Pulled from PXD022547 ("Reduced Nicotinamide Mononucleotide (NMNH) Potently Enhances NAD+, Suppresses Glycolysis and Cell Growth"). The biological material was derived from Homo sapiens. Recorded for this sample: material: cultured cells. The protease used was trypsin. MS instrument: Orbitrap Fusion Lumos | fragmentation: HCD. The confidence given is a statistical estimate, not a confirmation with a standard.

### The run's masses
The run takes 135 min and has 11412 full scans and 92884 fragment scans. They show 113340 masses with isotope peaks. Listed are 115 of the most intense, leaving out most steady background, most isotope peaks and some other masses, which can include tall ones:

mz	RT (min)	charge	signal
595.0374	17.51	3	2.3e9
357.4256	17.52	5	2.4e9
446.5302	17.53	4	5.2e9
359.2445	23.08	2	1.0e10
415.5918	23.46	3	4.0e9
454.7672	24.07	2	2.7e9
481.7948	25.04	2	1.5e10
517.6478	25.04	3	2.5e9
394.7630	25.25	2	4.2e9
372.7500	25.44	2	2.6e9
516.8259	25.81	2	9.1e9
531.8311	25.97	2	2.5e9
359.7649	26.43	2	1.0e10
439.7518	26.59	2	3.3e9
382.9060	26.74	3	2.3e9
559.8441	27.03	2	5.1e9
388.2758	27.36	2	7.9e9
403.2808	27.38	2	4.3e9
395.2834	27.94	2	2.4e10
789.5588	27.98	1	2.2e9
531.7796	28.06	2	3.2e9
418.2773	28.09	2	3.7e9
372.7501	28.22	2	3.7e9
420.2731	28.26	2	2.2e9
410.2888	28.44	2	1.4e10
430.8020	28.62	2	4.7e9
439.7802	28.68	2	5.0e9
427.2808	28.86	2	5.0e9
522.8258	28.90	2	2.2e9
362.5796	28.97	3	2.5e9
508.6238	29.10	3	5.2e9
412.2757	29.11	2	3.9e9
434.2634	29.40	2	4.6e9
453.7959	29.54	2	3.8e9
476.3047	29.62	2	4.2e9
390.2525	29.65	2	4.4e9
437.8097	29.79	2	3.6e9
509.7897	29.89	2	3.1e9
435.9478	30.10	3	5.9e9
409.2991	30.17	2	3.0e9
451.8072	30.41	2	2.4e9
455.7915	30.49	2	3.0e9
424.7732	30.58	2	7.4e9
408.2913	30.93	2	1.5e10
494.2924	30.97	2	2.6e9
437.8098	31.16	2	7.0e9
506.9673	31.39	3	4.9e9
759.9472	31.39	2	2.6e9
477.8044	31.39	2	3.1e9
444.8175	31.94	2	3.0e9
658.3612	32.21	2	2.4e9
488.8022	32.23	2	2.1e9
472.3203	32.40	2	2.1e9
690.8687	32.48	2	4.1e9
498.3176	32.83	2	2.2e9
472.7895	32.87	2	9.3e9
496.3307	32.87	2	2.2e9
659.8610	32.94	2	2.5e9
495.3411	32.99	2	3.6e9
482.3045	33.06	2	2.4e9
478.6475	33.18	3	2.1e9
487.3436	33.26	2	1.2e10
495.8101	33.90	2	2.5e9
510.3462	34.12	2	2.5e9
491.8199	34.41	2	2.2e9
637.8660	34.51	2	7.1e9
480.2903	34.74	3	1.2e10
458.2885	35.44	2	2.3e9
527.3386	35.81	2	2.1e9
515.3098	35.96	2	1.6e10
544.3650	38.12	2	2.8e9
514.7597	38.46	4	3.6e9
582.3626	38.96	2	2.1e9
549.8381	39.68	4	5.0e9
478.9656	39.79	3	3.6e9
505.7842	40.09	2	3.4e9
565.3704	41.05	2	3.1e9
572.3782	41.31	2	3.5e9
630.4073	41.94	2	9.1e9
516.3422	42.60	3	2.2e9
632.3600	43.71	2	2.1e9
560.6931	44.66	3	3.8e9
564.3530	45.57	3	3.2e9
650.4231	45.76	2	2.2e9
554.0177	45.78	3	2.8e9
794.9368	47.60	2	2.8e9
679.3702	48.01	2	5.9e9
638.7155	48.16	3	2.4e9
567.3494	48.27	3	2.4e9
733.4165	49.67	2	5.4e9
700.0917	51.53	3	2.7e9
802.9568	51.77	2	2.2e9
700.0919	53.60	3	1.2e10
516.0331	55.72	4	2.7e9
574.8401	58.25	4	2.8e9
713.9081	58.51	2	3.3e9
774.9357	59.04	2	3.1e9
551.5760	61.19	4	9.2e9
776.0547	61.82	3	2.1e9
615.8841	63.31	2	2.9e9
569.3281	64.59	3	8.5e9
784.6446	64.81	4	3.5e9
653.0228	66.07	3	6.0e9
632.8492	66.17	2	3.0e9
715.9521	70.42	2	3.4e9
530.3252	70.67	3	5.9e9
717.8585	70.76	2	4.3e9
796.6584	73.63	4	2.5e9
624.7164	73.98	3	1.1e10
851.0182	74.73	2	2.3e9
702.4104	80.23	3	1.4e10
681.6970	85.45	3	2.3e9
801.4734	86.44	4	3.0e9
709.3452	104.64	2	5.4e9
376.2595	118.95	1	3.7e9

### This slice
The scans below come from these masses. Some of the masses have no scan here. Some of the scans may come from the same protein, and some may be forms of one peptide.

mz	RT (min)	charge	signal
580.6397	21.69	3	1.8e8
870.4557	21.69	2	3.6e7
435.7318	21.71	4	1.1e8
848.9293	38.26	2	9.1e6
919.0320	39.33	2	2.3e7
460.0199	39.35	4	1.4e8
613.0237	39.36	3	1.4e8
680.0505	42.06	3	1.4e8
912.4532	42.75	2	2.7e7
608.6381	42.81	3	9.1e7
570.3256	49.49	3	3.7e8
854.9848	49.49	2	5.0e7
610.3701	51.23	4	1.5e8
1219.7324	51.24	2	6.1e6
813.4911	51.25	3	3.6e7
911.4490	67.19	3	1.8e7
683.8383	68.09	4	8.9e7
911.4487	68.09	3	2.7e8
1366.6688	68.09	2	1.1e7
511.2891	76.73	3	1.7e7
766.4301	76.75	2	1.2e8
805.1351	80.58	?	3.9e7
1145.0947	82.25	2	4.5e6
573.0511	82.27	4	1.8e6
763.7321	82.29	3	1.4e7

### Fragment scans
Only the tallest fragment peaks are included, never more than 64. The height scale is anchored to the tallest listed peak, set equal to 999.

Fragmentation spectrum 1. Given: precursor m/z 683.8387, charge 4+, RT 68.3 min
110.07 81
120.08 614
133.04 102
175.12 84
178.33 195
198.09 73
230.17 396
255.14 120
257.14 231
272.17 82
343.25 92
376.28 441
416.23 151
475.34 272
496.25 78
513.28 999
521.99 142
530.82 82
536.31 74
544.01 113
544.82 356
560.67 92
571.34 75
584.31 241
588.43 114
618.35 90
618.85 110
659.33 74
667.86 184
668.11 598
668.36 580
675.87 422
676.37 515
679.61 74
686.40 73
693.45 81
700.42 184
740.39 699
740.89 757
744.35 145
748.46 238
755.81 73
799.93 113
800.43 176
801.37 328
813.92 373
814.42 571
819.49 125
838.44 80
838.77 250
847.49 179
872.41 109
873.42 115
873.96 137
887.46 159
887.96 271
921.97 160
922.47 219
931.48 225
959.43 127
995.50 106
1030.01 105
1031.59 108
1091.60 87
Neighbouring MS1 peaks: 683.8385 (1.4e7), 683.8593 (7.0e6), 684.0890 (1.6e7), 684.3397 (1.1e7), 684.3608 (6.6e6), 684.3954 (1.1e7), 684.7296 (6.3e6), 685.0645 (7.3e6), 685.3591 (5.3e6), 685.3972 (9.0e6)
Marked peaks: immonium F 120.08, immonium C(cam) 133.04, y1 175.12, intact tag 230.17, y2-NH3 255.14, y5++ 257.14, y2 272.17, b1 343.25, y4 416.23, y5-NH3 496.25, y5 513.28, b5-NH3++ 536.31, b5++ 544.82, b3 571.34, y6 584.31, b6++ 618.35, b6++ 13C 618.85, b7++ 675.87, b7++ 13C 676.37, b8++ 740.39, b8++ 13C 740.89, y7 744.35, y8 801.37, b9++ 813.92, b9++ 13C 814.42, y9 872.41, b10++ 887.46, b10++ 13C 887.96, b11-H2O++ 921.97, b11-NH3++ 922.47, y10 959.43
What it could be:
1. (+229.16)-INNC(+57.02)K(+229.16)FDEFFSAGC(+57.02)APGSPR (confidence 0.99)
Protein: Serotransferrin (TF, Q29443, Bos taurus), a common contaminant

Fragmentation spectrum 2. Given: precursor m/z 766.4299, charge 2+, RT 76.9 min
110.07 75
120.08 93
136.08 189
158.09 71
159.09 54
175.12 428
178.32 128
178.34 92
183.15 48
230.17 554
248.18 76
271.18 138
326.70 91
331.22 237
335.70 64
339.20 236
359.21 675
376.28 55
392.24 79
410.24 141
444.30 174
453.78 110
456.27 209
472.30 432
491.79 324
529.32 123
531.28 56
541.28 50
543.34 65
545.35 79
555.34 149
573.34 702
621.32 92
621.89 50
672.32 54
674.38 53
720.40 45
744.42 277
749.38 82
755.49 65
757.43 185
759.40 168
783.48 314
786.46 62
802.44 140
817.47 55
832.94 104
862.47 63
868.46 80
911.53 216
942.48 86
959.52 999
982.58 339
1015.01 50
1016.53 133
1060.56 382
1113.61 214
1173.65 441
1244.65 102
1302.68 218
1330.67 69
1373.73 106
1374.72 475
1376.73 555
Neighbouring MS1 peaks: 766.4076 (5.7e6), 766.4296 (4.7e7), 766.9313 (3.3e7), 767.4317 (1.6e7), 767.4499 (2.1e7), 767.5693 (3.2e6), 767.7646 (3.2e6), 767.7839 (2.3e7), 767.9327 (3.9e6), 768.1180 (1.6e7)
Marked peaks: y1-NH3 158.09, y1 175.12, intact tag 230.17, y2-NH3 271.18, a1 331.22, int(PLQ) 339.20, b1 359.21, int(PLQA) 410.24, a2 444.30, b2 472.30, int(PLQAM) 541.28, a3 545.35, b3-H2O 555.34, b3 573.34, y5 621.32, int(PLQAMM) 672.32, y6 749.38, a5 755.49, parent-H2O++ 757.43, b5 783.48, y7 862.47, b6 911.53, y8-NH3 942.48, y8 959.52, b7 982.58, y9 1060.56, b8 1113.61, y10 1173.65, b9 1244.65
What it could be:
1. (+229.16)-ELTPLQAMMLR (confidence 0.99)
Protein: WW domain-binding protein 11 (WBP11, Q9Y2W2)

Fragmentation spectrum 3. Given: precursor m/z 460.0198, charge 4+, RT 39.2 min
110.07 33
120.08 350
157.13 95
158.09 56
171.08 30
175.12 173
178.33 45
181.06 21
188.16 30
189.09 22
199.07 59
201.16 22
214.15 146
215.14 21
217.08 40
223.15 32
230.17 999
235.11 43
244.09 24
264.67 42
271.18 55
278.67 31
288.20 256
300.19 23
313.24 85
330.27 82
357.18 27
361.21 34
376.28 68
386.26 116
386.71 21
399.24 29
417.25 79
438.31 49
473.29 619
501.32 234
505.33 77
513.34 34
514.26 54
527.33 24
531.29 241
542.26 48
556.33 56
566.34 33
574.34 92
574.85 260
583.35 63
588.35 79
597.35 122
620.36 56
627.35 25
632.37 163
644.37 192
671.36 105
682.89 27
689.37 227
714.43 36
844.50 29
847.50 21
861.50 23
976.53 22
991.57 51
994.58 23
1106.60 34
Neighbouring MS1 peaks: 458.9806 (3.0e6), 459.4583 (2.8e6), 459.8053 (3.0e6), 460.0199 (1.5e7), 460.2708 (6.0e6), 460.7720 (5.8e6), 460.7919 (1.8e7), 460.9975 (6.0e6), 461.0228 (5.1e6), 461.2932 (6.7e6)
Marked peaks: immonium F 120.08, y1-NH3 158.09, y1 175.12, int(DT-CO) 189.09, int(DT-H2O) 199.07, int(DT) 217.08, intact tag 230.17, int(NE) 244.09, y2-NH3 271.18, b3-H2O++ 278.67, y2 288.20, a1 330.27, int(LNE) 357.18, y3-H2O 399.24, y3 417.25, b2 473.29, y6++ 501.32, int(FK(+229.16)) 505.33, y4-NH3 514.26, y4 531.29, b3-H2O 556.33, y7-NH3++ 566.34, b3 574.34, y7++ 574.85, b6-H2O++ 588.35, b6++ 597.35, int(DFK(+229.16)) 620.36, y5-NH3 627.35, y8++ 632.37, y5 644.37, b4-H2O 671.36, y9++ 682.89, b4 689.37, int(K(+229.16)LNE) 714.43
What it could be:
1. K(+229.16)DTDFK(+229.16)LNELR (confidence 0.95)
Protein: Serotransferrin (TF, Q29443, Bos taurus), a common contaminant

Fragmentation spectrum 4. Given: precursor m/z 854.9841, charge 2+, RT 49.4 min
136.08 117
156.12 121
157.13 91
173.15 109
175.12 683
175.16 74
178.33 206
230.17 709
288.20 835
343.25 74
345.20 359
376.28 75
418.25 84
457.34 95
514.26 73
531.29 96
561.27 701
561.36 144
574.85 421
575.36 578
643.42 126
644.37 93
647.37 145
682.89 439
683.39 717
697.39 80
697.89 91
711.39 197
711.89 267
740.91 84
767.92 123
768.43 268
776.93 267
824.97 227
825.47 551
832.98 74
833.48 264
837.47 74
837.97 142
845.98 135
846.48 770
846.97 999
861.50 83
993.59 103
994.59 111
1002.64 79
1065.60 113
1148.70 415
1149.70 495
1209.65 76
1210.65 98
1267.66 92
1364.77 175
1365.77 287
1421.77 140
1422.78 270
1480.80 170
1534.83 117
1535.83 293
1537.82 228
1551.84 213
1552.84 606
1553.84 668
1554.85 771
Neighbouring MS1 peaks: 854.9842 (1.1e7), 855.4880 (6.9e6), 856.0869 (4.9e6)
Compared with scan 3, this peptide measures about 128.10 Da lighter. The peaks in common include scan 3's y1, y2, y4, y5, y7++ and y9++. Shifted by that mass: that scan's b2 to 345.20 (b1 here), b4 to 561.27 (b3 here).
Marked peaks: y1 175.12, intact tag 230.17, y2 288.20, b1 345.20, a2 418.25, y4-NH3 514.26, y4 531.29, b3 561.27, y7++ 574.85, y7++ 13C 575.36, y5 644.37, y9++ 682.89, y9++ 13C 683.39, b8++ 711.39, b8++ 13C 711.89, b9++ 767.92, parent-H2O++ 845.98, parent-NH3++ 846.48, parent-NH3++ 13C 846.97, b5 1065.60, y7 1148.70, y7 13C 1149.70, y9 1364.77, y9 13C 1365.77, b8 1421.77, b9 1534.83
What it could be:
1. (+229.16)-DTDFK(+229.16)LNELR (confidence 0.99)
Protein: Serotransferrin (TF, Q29443, Bos taurus), a common contaminant

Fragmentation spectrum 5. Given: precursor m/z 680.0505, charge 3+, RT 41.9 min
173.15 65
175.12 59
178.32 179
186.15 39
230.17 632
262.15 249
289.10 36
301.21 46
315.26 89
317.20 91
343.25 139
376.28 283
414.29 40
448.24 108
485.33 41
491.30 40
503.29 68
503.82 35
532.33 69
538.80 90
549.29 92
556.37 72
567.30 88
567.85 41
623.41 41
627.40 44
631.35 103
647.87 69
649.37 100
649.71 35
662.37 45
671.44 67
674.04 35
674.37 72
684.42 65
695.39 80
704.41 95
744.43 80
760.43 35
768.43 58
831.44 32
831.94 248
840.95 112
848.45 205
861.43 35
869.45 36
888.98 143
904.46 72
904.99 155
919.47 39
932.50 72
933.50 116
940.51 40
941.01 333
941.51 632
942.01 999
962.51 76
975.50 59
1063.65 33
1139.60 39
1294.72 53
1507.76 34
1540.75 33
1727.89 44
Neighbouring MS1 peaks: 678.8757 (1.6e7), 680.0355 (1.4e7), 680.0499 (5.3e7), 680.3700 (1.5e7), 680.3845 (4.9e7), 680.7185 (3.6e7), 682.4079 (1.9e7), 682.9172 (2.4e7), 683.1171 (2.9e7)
Marked peaks: intact tag 230.17, int(C(+57.02)AG) 289.10, a1 315.26, b1 343.25, y1 376.28, y2 491.30, b2 503.29, y5++ 503.82, y6++ 532.33, y7++ 567.85, b3 631.35, y8++ 647.87, y4 649.37, b8++ 695.39, y9++ 704.41, b4 744.43, y10++ 768.43, b11++ 831.94, y11++ 848.45, b5 904.46, b6 975.50, y6 1063.65, y8 1294.72
What it could be:
1. (+229.16)-LC(+57.02)QLC(+57.02)AGK(+229.16)GTDK(+229.16) (confidence 0.99)
Protein: Serotransferrin (TF, Q29443, Bos taurus), a common contaminant

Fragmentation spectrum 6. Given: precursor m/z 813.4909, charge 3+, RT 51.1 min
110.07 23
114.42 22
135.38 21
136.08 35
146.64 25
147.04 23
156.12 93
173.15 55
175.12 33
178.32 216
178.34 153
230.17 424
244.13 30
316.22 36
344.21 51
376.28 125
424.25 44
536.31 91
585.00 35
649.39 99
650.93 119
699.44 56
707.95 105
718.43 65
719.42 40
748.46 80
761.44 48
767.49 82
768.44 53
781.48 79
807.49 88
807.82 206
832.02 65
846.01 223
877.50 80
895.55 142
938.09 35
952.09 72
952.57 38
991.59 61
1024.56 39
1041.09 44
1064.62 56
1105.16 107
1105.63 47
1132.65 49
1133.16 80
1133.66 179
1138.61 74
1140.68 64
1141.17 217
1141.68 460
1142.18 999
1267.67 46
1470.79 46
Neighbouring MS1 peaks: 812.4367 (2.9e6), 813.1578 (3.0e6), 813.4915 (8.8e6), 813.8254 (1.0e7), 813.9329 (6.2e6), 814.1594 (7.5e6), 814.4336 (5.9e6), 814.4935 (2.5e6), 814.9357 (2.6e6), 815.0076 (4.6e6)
Marked peaks: intact tag 230.17, a1 316.22, b1 344.21, y1 376.28, y2 536.31, y3 649.39, b5++ 650.93, b6-NH3++ 699.44, b6++ 707.95, y4 748.46, b7++ 781.48, parent-H2O+++ 807.49, parent-NH3+++ 807.82, b8++ 846.01, y5 877.50, b9++ 895.55, b10++ 952.09, y10++ 991.59, y6 1024.56, y7 1138.61, y8 1267.67
What it could be:
1. (+229.16)-NLK(+229.16)K(+229.16)ENFEVLC(+57.02)K(+229.16) (confidence 0.99)
Protein: Serotransferrin (TF, Q29443, Bos taurus), a common contaminant

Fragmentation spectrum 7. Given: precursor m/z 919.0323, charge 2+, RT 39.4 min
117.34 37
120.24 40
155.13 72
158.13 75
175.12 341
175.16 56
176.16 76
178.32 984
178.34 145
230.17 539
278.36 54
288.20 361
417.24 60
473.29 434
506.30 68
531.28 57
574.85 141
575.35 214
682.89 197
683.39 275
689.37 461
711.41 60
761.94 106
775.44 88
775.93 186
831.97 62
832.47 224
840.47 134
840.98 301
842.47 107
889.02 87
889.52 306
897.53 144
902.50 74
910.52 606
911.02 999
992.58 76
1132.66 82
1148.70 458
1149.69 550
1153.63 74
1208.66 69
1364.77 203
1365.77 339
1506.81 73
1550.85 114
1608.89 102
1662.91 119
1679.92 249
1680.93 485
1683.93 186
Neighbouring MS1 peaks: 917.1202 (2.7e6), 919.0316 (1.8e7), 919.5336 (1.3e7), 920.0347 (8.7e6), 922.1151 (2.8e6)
The same neutral mass as scan 3, in a different charge state and at about the same time. Recurring here: scan 3's b2, b4, y1, y2, y3, y4, y7++ and y9++.
Marked peaks: y1 175.12, intact tag 230.17, y2 288.20, y3 417.24, b2 473.29, y4 531.28, y7++ 574.85, y9++ 682.89, y9++ 13C 683.39, b4 689.37, b9++ 775.44, b10++ 831.97, parent-NH3++ 910.52, parent-NH3++ 13C 911.02, y7 1148.70, y7 13C 1149.69, y9 1364.77
What it could be:
1. K(+229.16)DTDFK(+229.16)LNELR (confidence 0.55)
2. (+229.16)-KDTDFK(+229.16)LNELR (confidence 0.30)
The peaks do not settle the modification site.
Protein: Serotransferrin (TF, Q29443, Bos taurus), a common contaminant

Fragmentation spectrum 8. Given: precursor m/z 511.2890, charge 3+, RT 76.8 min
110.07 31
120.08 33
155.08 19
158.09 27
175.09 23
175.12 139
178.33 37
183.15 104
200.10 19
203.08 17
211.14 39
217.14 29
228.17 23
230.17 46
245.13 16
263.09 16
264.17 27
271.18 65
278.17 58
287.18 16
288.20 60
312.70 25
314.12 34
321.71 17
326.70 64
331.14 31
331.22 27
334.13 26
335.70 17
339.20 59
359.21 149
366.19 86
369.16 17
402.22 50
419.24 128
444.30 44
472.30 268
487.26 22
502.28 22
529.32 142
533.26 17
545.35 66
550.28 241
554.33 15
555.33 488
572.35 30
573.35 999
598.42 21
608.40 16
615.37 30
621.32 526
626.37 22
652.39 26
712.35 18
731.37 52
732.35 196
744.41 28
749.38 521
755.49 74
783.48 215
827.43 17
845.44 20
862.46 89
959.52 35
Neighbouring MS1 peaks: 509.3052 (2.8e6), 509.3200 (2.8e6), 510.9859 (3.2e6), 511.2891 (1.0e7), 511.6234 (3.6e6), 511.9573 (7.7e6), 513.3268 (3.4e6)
Same neutral mass as scan 2, at another charge and at about the same time. Recurring here: that scan's b2, b3, b5, y1, y5, y6, y7 and y8.
Marked peaks: y1-NH3 158.09, int(AM-CO) 175.09, y1 175.12, int(PL-CO) 183.15, int(QA) 200.10, int(AM) 203.08, int(PL) 211.14, int(ML-CO) 217.14, intact tag 230.17, int(ML) 245.13, int(MM) 263.09, y2-NH3 271.18, y2 288.20, int(QAM) 331.14, a1 331.22, int(AMM) 334.13, int(PLQ) 339.20, b1 359.21, y3-NH3 402.22, y3 419.24, a2 444.30, b2 472.30, y4-NH3 533.26, a3 545.35, y4 550.28, b3-H2O 555.33, b3 573.35, y5 621.32, b4-H2O 652.39, y6-NH3 732.35, y6 749.38, a5 755.49, b5 783.48, y7-NH3 845.44, y7 862.46, y8 959.52
What it could be:
1. (+229.16)-ELTPLQAMMLR (confidence 0.99)
Protein: WW domain-binding protein 11 (WBP11, Q9Y2W2)

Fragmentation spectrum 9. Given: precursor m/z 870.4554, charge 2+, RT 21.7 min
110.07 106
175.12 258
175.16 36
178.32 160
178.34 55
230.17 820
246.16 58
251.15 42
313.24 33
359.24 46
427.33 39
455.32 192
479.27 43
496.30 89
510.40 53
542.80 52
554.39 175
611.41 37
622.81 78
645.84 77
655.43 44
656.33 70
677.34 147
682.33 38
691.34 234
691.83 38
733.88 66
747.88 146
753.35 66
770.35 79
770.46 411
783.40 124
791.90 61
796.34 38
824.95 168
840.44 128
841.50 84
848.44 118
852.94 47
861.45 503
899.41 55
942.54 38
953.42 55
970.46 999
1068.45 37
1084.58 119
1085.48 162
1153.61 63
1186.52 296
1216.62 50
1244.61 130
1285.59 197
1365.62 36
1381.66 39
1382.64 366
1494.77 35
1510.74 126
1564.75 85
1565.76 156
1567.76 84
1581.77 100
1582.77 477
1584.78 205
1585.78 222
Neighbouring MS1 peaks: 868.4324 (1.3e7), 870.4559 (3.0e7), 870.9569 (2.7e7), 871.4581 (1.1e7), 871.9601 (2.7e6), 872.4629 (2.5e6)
Marked peaks: immonium H 110.07, y1 175.12, intact tag 230.17, y2 246.16, int(HL) 251.15, y3 359.24, a2 427.33, b2 455.32, y4-NH3 479.27, y4 496.30, b8++ 542.80, b3 554.39, b9++ 622.81, b4 655.43, y5 656.33, b10-H2O++ 682.33, b10++ 691.34, y12++ 691.83, b11++ 747.88, y6-NH3 753.35, b5 770.46, b12++ 783.40, b6 841.50, parent-H2O++ 861.45, y7 899.41, y8-NH3 953.42, y8 970.46, y9-NH3 1068.45, b8 1084.58, y9 1085.48, y10 1186.52, a9 1216.62, b9 1244.61, y11 1285.59, y12-NH3 1365.62, b10 1381.66, y12 1382.64, b11 1494.77
What it could be:
1. (+229.16)-KPVTDAENC(+57.02)HLAR (confidence 0.85)
2. K(+229.16)PVTDAENC(+57.02)HLAR (confidence 0.15)
The peaks do not settle the modification site.
Protein: Serotransferrin (TF, Q29443, Bos taurus), a common contaminant

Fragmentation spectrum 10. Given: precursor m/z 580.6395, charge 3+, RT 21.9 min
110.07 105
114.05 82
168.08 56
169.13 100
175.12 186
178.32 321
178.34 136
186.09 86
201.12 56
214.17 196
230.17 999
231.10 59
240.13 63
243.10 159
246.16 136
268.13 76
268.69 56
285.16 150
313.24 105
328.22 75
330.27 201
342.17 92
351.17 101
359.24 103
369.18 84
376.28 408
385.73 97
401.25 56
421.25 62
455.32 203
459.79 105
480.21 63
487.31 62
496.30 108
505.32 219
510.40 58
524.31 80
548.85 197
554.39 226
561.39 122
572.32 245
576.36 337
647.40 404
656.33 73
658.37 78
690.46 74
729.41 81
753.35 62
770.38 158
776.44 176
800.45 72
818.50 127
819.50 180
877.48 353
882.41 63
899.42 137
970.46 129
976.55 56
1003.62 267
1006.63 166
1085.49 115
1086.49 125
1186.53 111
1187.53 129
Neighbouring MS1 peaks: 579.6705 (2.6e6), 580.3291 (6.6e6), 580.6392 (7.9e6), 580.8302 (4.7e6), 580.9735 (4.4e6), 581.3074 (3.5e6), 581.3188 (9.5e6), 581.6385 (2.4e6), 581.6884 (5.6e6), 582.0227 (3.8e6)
The same neutral mass as scan 9, in a different charge state and at about the same time. A modification may sit on another residue here, which would move the fragments between the two sites. Shared peaks include that scan's y2, y3, y4, y5, y7, y8, y9 and y10.
Marked peaks: immonium H 110.07, y1 175.12, intact tag 230.17, y2 246.16, b3-H2O++ 268.69, b4++ 328.22, a1 330.27, y3 359.24, b5++ 385.73, b6++ 421.25, b2 455.32, y4 496.30, b3 554.39, y5 656.33, y6-NH3 753.35, y6 770.38, y7 899.42, y8 970.46, y9 1085.49, y9 13C 1086.49, y10 1186.53, y10 13C 1187.53
What it could be:
1. K(+229.16)PVTDAENC(+57.02)HLAR (confidence 0.98)
Protein: Serotransferrin (TF, Q29443, Bos taurus), a common contaminant

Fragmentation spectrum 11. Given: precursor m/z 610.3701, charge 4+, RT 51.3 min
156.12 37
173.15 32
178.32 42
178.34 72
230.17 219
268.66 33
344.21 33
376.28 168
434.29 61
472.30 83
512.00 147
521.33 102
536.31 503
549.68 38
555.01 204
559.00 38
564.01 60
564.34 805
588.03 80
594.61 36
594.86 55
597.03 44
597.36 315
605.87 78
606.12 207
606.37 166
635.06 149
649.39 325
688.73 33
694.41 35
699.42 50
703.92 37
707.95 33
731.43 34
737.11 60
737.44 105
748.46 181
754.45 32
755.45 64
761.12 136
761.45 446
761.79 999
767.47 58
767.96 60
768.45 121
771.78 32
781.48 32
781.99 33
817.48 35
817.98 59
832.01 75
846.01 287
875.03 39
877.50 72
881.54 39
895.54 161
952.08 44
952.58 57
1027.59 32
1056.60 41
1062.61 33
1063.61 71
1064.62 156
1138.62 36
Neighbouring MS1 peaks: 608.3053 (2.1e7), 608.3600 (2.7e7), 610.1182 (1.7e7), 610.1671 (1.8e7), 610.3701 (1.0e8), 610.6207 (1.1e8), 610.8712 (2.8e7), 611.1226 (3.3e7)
Same neutral mass as scan 6, at another charge and at about the same time. Shared peaks include that scan's b9++, b10++, y1, y2, y3, y4, y5 and y7.
Marked peaks: intact tag 230.17, y2++ 268.66, b1 344.21, y1 376.28, b5+++ 434.29, b6+++ 472.30, b7+++ 521.33, y2 536.31, b8+++ 564.34, b9+++ 597.36, parent-H2O++++ 605.87, parent-NH3++++ 606.12, parent-NH3++++ 13C 606.37, b10+++ 635.06, y3 649.39, b6++ 707.95, y4-NH3 731.43, y4 748.46, b7++ 781.48, b7++ 13C 781.99, b8++ 846.01, y5 877.50, b9++ 895.54, b10++ 952.08, b10++ 13C 952.58, y7 1138.62
What it could be:
1. (+229.16)-NLK(+229.16)K(+229.16)ENFEVLC(+57.02)K(+229.16) (confidence 0.99)
Protein: Serotransferrin (TF, Q29443, Bos taurus), a common contaminant

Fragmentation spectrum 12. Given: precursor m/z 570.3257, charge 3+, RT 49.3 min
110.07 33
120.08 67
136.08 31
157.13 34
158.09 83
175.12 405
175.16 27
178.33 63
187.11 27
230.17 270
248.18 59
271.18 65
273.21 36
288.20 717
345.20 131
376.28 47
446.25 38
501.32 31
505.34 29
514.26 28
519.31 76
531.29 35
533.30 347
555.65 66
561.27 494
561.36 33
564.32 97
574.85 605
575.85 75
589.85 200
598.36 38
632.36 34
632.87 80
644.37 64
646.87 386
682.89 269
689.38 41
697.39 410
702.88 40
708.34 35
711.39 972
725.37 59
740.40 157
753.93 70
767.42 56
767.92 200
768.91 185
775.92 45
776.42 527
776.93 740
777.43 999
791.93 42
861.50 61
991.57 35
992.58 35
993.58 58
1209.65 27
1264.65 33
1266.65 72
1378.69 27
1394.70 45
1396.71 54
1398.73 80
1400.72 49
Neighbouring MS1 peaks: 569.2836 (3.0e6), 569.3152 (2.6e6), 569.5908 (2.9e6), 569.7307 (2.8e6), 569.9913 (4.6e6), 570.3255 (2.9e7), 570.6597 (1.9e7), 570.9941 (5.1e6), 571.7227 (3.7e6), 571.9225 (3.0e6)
Same neutral mass as scan 4, at another charge and at about the same time. Recurring here: that scan's b3, b8++, y1, y2, y4, y5, y7++ and y9++.
Marked peaks: immonium F 120.08, y1-NH3 158.09, y1 175.12, intact tag 230.17, y2-NH3 271.18, y2 288.20, b1 345.20, b2 446.25, y6++ 501.32, int(FK(+229.16)) 505.34, y4-NH3 514.26, y4 531.29, b5++ 533.30, b3 561.27, parent-H2O+++ 564.32, y7++ 574.85, b6++ 589.85, y8++ 632.36, y5 644.37, b7++ 646.87, y9++ 682.89, b8-NH3++ 702.88, b4 708.34, b8++ 711.39
What it could be:
1. (+229.16)-DTDFK(+229.16)LNELR (confidence 0.99)
Protein: Serotransferrin (TF, Q29443, Bos taurus), a common contaminant

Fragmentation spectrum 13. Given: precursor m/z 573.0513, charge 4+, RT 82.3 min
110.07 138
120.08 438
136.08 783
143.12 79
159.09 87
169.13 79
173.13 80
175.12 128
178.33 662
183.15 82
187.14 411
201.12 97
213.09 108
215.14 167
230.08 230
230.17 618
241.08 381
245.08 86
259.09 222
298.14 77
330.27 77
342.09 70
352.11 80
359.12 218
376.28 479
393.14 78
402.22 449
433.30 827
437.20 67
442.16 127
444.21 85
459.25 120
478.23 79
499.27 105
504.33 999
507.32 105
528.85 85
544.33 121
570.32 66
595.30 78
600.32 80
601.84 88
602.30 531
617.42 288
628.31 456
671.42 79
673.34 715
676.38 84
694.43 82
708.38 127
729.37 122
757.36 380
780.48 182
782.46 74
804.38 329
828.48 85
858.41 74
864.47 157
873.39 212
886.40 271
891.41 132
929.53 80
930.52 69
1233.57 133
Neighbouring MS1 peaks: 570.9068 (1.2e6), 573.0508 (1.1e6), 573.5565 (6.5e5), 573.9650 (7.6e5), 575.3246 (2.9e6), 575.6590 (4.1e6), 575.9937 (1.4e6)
Marked peaks: immonium Y 136.08, int(DGG) 230.08, intact tag 230.17, y1 376.28, int(DGGY) 393.14, y2 433.30, y3 504.33, b4 602.30, y4 617.42, b5 673.34, y5 780.48, b6 804.38, b7-H2O 873.39, b7 891.41, b11 1233.57
What it could be:
1. (+229.16)-GEADAMSLDGGYLYIAGK(+229.16) (confidence 0.99)
Protein: Serotransferrin (TF, Q29443, Bos taurus), a common contaminant

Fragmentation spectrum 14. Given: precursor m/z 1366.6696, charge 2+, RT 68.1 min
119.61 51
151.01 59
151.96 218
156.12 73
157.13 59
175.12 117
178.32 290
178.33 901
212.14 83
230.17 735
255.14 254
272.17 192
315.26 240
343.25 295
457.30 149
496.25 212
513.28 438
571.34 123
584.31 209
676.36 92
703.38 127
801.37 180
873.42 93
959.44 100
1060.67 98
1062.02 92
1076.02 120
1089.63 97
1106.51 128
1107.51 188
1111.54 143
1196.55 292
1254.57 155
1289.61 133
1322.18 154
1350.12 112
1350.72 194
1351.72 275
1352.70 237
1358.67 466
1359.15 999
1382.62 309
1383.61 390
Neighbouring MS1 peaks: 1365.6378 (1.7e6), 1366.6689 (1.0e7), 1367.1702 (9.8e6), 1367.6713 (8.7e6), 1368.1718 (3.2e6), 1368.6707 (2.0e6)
Same neutral mass as scan 1, in a different charge state and at about the same time. The peaks in common include that scan's b1, b3, y1, y2, y5, y6, y8 and y10.
Marked peaks: y1 175.12, intact tag 230.17, y2-NH3 255.14, y2 272.17, a1 315.26, b1 343.25, b2 457.30, y5-NH3 496.25, y5 513.28, b3 571.34, y6 584.31, y8 801.37, y10 959.44, y11 1106.51, b7 1350.72, b7 13C 1351.72, y13 1382.62, y13 13C 1383.61
What it could be:
1. (+229.16)-INNC(+57.02)K(+229.16)FDEFFSAGC(+57.02)APGSPR (confidence 0.99)
Protein: Serotransferrin (TF, Q29443, Bos taurus), a common contaminant

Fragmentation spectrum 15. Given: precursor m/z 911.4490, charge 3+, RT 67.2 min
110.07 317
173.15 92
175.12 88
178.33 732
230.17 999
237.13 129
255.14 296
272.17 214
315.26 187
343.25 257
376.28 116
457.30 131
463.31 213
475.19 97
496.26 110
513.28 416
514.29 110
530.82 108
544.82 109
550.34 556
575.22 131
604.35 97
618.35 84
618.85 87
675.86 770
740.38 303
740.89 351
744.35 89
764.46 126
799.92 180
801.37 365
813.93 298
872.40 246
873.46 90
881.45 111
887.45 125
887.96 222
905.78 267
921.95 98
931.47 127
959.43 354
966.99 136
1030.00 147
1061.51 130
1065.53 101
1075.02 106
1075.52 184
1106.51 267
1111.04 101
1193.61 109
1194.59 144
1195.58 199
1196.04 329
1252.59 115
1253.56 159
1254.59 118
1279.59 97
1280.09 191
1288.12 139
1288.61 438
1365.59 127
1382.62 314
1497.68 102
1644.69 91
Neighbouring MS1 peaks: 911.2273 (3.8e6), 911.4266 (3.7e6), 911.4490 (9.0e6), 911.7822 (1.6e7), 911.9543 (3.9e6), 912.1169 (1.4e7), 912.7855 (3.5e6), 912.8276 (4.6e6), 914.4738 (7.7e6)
The same neutral mass as scan 14, at another charge. Recurring here: that scan's b2, y1, y2, y5, y8, y10, y11 and y13.
Marked peaks: y1 175.12, intact tag 230.17, y2-NH3 255.14, y2 272.17, a1 315.26, b1 343.25, b2 457.30, y5-NH3 496.26, y5 513.28, b5++ 544.82, b6++ 618.35, b6++ 13C 618.85, b7++ 675.86, b8++ 740.38, b8++ 13C 740.89, y7 744.35, y8 801.37, b9++ 813.93, y9 872.40, b10++ 887.45, b10++ 13C 887.96, parent-NH3+++ 905.78, b11-H2O++ 921.95, y10 959.43, b14++ 1075.02, b14++ 13C 1075.52, y11 1106.51, y12 1253.56, b19++ 1279.59, b19++ 13C 1280.09, y13-NH3 1365.59, y13 1382.62, y15 1644.69
What it could be:
1. (+229.16)-INNC(+57.02)K(+229.16)FDEFFSAGC(+57.02)APGSPR (confidence 0.99)
Protein: Serotransferrin (TF, Q29443, Bos taurus), a common contaminant

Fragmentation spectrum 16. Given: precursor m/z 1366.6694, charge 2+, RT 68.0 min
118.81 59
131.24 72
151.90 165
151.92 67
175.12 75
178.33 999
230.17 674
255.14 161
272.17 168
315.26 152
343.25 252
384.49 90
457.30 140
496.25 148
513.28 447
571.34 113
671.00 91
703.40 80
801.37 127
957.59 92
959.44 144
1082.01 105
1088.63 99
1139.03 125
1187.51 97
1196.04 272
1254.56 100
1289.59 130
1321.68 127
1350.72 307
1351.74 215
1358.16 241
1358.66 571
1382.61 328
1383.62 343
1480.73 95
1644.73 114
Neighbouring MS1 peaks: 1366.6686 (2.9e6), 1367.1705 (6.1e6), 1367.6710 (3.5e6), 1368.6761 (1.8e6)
Same precursor as scan 14 and at about the same time. Shared peaks include scan 14's b3, b7, y1, y2, y5, y8, y10 and y13.
Marked peaks: y1 175.12, intact tag 230.17, y2-NH3 255.14, y2 272.17, a1 315.26, b1 343.25, b2 457.30, y5-NH3 496.25, y5 513.28, b3 571.34, y8 801.37, y10 959.44, b5 1088.63, b7 1350.72, parent-NH3++ 1358.16, parent-NH3++ 13C 1358.66, y13 1382.61, y13 13C 1383.62, y15 1644.73
What it could be:
1. (+229.16)-INNC(+57.02)K(+229.16)FDEFFSAGC(+57.02)APGSPR (confidence 0.99)
Protein: Serotransferrin (TF, Q29443, Bos taurus), a common contaminant

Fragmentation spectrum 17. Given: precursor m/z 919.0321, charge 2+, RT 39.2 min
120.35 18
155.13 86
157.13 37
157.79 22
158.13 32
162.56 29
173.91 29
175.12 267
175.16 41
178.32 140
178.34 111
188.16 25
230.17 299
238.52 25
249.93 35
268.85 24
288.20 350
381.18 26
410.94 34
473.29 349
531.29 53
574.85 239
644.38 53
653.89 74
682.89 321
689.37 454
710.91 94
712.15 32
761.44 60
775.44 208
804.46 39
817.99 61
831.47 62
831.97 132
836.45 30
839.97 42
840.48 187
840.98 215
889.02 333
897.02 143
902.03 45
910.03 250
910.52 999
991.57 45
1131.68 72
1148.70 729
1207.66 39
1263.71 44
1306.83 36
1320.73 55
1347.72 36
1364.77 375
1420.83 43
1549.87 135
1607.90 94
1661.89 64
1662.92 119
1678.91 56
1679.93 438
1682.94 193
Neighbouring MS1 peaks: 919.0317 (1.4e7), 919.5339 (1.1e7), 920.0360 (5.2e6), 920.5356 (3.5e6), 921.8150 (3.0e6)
Same neutral mass as scan 3, in a different charge state and at about the same time. A modification may sit on another residue here, which would move the fragments between the two sites. The peaks in common include scan 3's b2, b4, y1, y2, y4, y5, y7++ and y9++.
Marked peaks: y1 175.12, intact tag 230.17, y2 288.20, b2 473.29, y4 531.29, y7++ 574.85, y5 644.38, b7++ 653.89, y9++ 682.89, b4 689.37, b8++ 710.91, b9++ 775.44, b10++ 831.97, parent-H2O++ 910.03, parent-NH3++ 910.52, y7-NH3 1131.68, y7 1148.70, y9 1364.77, b8 1420.83, b9 1549.87
What it could be:
1. (+229.16)-KDTDFK(+229.16)LNELR (confidence 0.80)
2. K(+229.16)DTDFK(+229.16)LNELR (confidence 0.15)
The peaks do not settle the modification site.
Protein: Serotransferrin (TF, Q29443, Bos taurus), a common contaminant

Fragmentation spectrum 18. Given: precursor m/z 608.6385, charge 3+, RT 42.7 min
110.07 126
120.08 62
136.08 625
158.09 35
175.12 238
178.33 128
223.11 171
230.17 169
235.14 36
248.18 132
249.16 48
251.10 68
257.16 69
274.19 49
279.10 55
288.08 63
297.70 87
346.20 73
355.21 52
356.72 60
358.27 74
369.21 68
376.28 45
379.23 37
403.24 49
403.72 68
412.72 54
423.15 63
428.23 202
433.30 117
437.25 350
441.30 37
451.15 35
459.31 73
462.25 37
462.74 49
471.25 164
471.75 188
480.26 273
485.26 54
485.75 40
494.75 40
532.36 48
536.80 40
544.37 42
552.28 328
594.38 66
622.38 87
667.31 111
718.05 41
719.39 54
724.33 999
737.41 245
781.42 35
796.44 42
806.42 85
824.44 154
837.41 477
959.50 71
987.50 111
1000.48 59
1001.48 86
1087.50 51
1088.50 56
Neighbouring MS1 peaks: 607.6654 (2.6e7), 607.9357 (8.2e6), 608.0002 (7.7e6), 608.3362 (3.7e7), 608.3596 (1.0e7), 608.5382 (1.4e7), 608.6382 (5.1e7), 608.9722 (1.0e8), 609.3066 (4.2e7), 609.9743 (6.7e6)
Marked peaks: immonium Y 136.08, y1-NH3 158.09, y1 175.12, int(SY-CO) 223.11, intact tag 230.17, int(SY) 251.10, y2-NH3 257.16, y2 274.19, int(YD) 279.10, int(GDD) 288.08, b4++ 369.21, b5-H2O++ 403.72, b5++ 412.72, y3 437.25, b2-H2O 441.30, int(GDDY) 451.15, b2 459.31, y4 552.28, a3 594.38, b3 622.38, y5 667.31, b4-H2O 719.39, y6 724.33, b4 737.41, a5 796.44, b5-H2O 806.42, b5 824.44, y7 837.41, a6 959.50, b6 987.50, y8 1000.48, y9 1087.50, y9 13C 1088.50
What it could be:
1. K(+229.16)TYDSYLGDDYVR (confidence 0.75)
2. (+229.16)-KTYDSYLGDDYVR (confidence 0.25)
The peaks do not settle the modification site.
Protein: Serotransferrin (TF, Q29443, Bos taurus), a common contaminant

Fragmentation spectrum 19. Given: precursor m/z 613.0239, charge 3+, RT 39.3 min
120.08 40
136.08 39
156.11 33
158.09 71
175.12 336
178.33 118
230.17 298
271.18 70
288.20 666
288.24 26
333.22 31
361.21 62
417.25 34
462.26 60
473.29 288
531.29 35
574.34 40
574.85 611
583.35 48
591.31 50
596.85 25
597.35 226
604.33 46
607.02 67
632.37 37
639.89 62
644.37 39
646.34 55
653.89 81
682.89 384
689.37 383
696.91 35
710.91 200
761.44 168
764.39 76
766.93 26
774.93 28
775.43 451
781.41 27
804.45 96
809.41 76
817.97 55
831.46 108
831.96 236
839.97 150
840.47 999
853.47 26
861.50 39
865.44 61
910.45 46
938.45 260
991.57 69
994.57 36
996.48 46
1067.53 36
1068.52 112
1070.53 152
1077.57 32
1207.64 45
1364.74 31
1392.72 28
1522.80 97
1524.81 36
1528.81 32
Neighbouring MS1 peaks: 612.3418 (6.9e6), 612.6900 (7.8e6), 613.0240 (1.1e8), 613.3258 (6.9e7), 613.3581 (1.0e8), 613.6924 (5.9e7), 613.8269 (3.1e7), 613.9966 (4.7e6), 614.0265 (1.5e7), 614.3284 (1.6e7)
The same neutral mass as scan 3, in a different charge state and at about the same time. Shared peaks include that scan's y1, y2, y3, y4, y5, y7++, y8++ and y9++.
Marked peaks: immonium F 120.08, y1-NH3 158.09, y1 175.12, intact tag 230.17, y2-NH3 271.18, y2 288.20, y3 417.25, b2 473.29, y4 531.29, b3 574.34, y7++ 574.85, b6++ 597.35, parent-H2O+++ 607.02, y8++ 632.37, y5 644.37, b7++ 653.89, y9++ 682.89, b4 689.37, b8++ 710.91, b9-NH3++ 766.93, b9++ 775.43
What it could be:
1. K(+229.16)DTDFK(+229.16)LNELR (confidence 0.55)
2. (+229.16)-KDTDFK(+229.16)LNELR (confidence 0.40)
The peaks do not settle the modification site.
Protein: Serotransferrin (TF, Q29443, Bos taurus), a common contaminant

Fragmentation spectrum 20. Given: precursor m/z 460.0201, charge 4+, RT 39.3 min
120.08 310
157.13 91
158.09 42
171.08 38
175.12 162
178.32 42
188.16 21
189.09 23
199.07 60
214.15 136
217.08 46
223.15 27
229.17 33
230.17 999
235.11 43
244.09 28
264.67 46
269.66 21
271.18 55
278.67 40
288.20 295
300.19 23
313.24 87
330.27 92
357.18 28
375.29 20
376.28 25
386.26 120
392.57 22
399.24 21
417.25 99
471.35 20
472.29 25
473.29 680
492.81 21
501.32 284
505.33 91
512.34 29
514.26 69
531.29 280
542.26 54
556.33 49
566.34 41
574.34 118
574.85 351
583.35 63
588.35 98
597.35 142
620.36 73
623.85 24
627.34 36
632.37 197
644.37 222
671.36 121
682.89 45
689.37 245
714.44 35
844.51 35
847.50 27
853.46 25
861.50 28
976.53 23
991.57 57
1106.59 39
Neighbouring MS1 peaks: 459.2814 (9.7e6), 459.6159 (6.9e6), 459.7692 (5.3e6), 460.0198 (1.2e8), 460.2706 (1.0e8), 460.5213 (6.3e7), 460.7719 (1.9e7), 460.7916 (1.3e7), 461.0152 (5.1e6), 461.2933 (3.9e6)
Same precursor as scan 3 and at about the same time. The peaks in common include that scan's y2, y3, y4, y5, y6++, y7++, y8++ and y9++.
Marked peaks: immonium F 120.08, y1-NH3 158.09, y1 175.12, int(DT-CO) 189.09, int(DT-H2O) 199.07, int(DT) 217.08, intact tag 230.17, int(NE) 244.09, y2-NH3 271.18, b3-H2O++ 278.67, y2 288.20, a1 330.27, int(LNE) 357.18, y3-H2O 399.24, y3 417.25, int(K(+229.16)L) 471.35, b2 473.29, y6-NH3++ 492.81, y6++ 501.32, int(FK(+229.16)) 505.33, y4-NH3 514.26, y4 531.29, b3-H2O 556.33, y7-NH3++ 566.34, b3 574.34, y7++ 574.85, b6-H2O++ 588.35, b6++ 597.35, int(DFK(+229.16)) 620.36, y8-NH3++ 623.85, y5-NH3 627.34, y8++ 632.37, y5 644.37, b4-H2O 671.36, y9++ 682.89, b4 689.37, int(K(+229.16)LNE) 714.44
What it could be:
1. K(+229.16)DTDFK(+229.16)LNELR (confidence 0.98)
Protein: Serotransferrin (TF, Q29443, Bos taurus), a common contaminant

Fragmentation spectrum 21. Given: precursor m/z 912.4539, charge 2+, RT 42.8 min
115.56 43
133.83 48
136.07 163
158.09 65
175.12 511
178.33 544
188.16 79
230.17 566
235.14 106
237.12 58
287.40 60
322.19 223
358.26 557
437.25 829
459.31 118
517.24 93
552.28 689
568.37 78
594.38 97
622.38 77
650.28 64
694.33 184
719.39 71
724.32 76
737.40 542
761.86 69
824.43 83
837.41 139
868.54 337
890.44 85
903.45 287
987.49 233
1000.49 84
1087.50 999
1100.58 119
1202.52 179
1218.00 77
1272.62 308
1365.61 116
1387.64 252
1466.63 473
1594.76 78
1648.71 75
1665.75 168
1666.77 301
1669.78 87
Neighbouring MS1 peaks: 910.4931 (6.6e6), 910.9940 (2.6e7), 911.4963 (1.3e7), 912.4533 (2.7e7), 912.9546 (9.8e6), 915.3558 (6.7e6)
Marked peaks: immonium Y 136.07, y1-NH3 158.09, y1 175.12, intact tag 230.17, b1 358.26, y3 437.25, b2 459.31, y4 552.28, a3 594.38, b3 622.38, y5-NH3 650.28, b10++ 694.33, b4-H2O 719.39, y6 724.32, b4 737.40, b5 824.43, y7 837.41, parent-H2O++ 903.45, b6 987.49, y9 1087.50, b7 1100.58, y10 1202.52, b9 1272.62, b10 1387.64, y12 1466.63
What it could be:
1. (+229.16)-KTYDSYLGDDYVR (confidence 0.70)
2. K(+229.16)TYDSYLGDDYVR (confidence 0.30)
The peaks do not settle the modification site.
Protein: Serotransferrin (TF, Q29443, Bos taurus), a common contaminant

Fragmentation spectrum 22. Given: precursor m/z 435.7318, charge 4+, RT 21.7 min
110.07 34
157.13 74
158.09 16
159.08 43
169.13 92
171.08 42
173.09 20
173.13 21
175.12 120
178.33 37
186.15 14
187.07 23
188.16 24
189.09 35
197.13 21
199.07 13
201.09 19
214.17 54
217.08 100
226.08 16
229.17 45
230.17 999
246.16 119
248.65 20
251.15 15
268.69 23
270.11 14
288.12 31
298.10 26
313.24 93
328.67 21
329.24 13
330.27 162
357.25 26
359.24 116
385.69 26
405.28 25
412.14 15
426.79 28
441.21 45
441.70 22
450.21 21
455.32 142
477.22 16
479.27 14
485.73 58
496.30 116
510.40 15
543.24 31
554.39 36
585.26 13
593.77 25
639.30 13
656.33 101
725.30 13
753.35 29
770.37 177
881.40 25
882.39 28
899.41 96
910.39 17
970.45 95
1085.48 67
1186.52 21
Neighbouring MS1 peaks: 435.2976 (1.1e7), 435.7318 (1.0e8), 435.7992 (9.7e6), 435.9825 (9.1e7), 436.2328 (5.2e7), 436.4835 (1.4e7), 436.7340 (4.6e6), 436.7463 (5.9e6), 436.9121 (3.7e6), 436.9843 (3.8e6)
The same neutral mass as scan 10, at another charge and at about the same time. Shared peaks include that scan's y3, y4, y5, y6, y7, y8, y9 and y10.
Marked peaks: immonium H 110.07, y1-NH3 158.09, int(DA-CO) 159.08, int(PV-CO) 169.13, int(AE-CO) 173.09, y1 175.12, int(DA) 187.07, int(TD-CO) 189.09, int(PV) 197.13, int(TD-H2O) 199.07, int(AE) 201.09, int(TD) 217.08, intact tag 230.17, y2 246.16, y4++ 248.65, int(HL) 251.15, b3-H2O++ 268.69, int(TDA-H2O) 270.11, int(TDA) 288.12, int(C(+57.02)H) 298.10, y5++ 328.67, a1 330.27, y3 359.24, y6++ 385.69, int(NC(+57.02)H) 412.14, y7-H2O++ 441.21, y7-NH3++ 441.70, y7++ 450.21, b2 455.32, y8-NH3++ 477.22, y4-NH3 479.27, y8++ 485.73, y4 496.30, y9++ 543.24, b3 554.39, y10-NH3++ 585.26, y10++ 593.77, y5-NH3 639.30, y5 656.33, y6-NH3 753.35, y6 770.37, y7-H2O 881.40, y7-NH3 882.39, y7 899.41, y8 970.45, y9 1085.48, y10 1186.52
What it could be:
1. K(+229.16)PVTDAENC(+57.02)HLAR (confidence 0.90)
2. (+229.16)-KPVTDAENC(+57.02)HLAR (confidence 0.10)
The peaks do not settle the modification site.
Protein: Serotransferrin (TF, Q29443, Bos taurus), a common contaminant

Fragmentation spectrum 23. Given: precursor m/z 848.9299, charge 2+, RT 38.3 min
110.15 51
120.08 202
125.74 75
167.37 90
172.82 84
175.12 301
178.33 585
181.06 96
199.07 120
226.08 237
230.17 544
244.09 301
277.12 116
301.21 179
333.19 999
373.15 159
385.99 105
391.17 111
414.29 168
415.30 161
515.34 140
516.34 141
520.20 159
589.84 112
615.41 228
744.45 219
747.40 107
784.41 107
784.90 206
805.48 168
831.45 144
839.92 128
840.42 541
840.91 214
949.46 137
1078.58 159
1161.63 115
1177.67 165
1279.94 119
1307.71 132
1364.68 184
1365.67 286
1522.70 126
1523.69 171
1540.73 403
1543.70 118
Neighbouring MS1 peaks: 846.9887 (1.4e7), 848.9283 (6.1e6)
Marked peaks: immonium F 120.08, y1 175.12, b2-H2O 226.08, intact tag 230.17, b2 244.09, y3 333.19, b3-H2O 373.15, b3 391.17, b4 520.20, y11++ 784.41, y5 805.48, parent-H2O++ 839.92, parent-NH3++ 840.42, y7 1078.58, y8 1177.67, b9 1364.68, b9 13C 1365.67
What it could be:
1. ENFEVLC(+57.02)K(+229.16)DGTR (confidence 0.99)
Protein: Serotransferrin (TF, Q29443, Bos taurus), a common contaminant

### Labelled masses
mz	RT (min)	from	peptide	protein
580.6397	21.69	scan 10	K(+229.16)PVTDAENC(+57.02)HLAR	TF of Bos taurus, a contaminant
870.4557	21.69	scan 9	(+229.16)-KPVTDAENC(+57.02)HLAR (site uncertain)	TF of Bos taurus, a contaminant
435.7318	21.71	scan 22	K(+229.16)PVTDAENC(+57.02)HLAR (site uncertain)	TF of Bos taurus, a contaminant
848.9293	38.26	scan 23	ENFEVLC(+57.02)K(+229.16)DGTR	TF of Bos taurus, a contaminant
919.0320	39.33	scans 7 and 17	(+229.16)-KDTDFK(+229.16)LNELR (site uncertain)	TF of Bos taurus, a contaminant
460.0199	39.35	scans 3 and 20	K(+229.16)DTDFK(+229.16)LNELR	TF of Bos taurus, a contaminant
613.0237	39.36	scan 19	K(+229.16)DTDFK(+229.16)LNELR (site uncertain)	TF of Bos taurus, a contaminant
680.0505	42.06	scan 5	(+229.16)-LC(+57.02)QLC(+57.02)AGK(+229.16)GTDK(+229.16)	TF of Bos taurus, a contaminant
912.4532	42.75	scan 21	(+229.16)-KTYDSYLGDDYVR (site uncertain)	TF of Bos taurus, a contaminant
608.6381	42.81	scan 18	K(+229.16)TYDSYLGDDYVR (site uncertain)	TF of Bos taurus, a contaminant
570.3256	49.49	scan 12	(+229.16)-DTDFK(+229.16)LNELR	TF of Bos taurus, a contaminant
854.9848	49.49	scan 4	(+229.16)-DTDFK(+229.16)LNELR	TF of Bos taurus, a contaminant
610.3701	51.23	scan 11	(+229.16)-NLK(+229.16)K(+229.16)ENFEVLC(+57.02)K(+229.16)	TF of Bos taurus, a contaminant
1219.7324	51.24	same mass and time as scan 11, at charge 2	(+229.16)-NLK(+229.16)K(+229.16)ENFEVLC(+57.02)K(+229.16)	TF of Bos taurus, a contaminant
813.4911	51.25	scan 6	(+229.16)-NLK(+229.16)K(+229.16)ENFEVLC(+57.02)K(+229.16)	TF of Bos taurus, a contaminant
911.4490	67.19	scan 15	(+229.16)-INNC(+57.02)K(+229.16)FDEFFSAGC(+57.02)APGSPR	TF of Bos taurus, a contaminant
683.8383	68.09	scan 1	(+229.16)-INNC(+57.02)K(+229.16)FDEFFSAGC(+57.02)APGSPR	TF of Bos taurus, a contaminant
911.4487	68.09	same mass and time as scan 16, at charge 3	(+229.16)-INNC(+57.02)K(+229.16)FDEFFSAGC(+57.02)APGSPR	TF of Bos taurus, a contaminant
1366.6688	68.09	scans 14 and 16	(+229.16)-INNC(+57.02)K(+229.16)FDEFFSAGC(+57.02)APGSPR	TF of Bos taurus, a contaminant
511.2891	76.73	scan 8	(+229.16)-ELTPLQAMMLR	WBP11
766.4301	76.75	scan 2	(+229.16)-ELTPLQAMMLR	WBP11
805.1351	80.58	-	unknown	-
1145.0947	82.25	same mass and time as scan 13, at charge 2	(+229.16)-GEADAMSLDGGYLYIAGK(+229.16)	TF of Bos taurus, a contaminant
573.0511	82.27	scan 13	(+229.16)-GEADAMSLDGGYLYIAGK(+229.16)	TF of Bos taurus, a contaminant
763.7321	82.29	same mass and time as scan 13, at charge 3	(+229.16)-GEADAMSLDGGYLYIAGK(+229.16)	TF of Bos taurus, a contaminant

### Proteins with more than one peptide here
- Scans 1, 3, 4, 5, 6, 7, 9, 10, 11, 12, 13, 14, 15, 16, 17, 18, 19, 20, 21, 22 and 23: 9 peptides of Serotransferrin (TF, Q29443, Bos taurus), a common contaminant. These scans cover residues 121-131, 188-199, 406-423, 494-513, 579-607 and 670-682 of its 704 residues.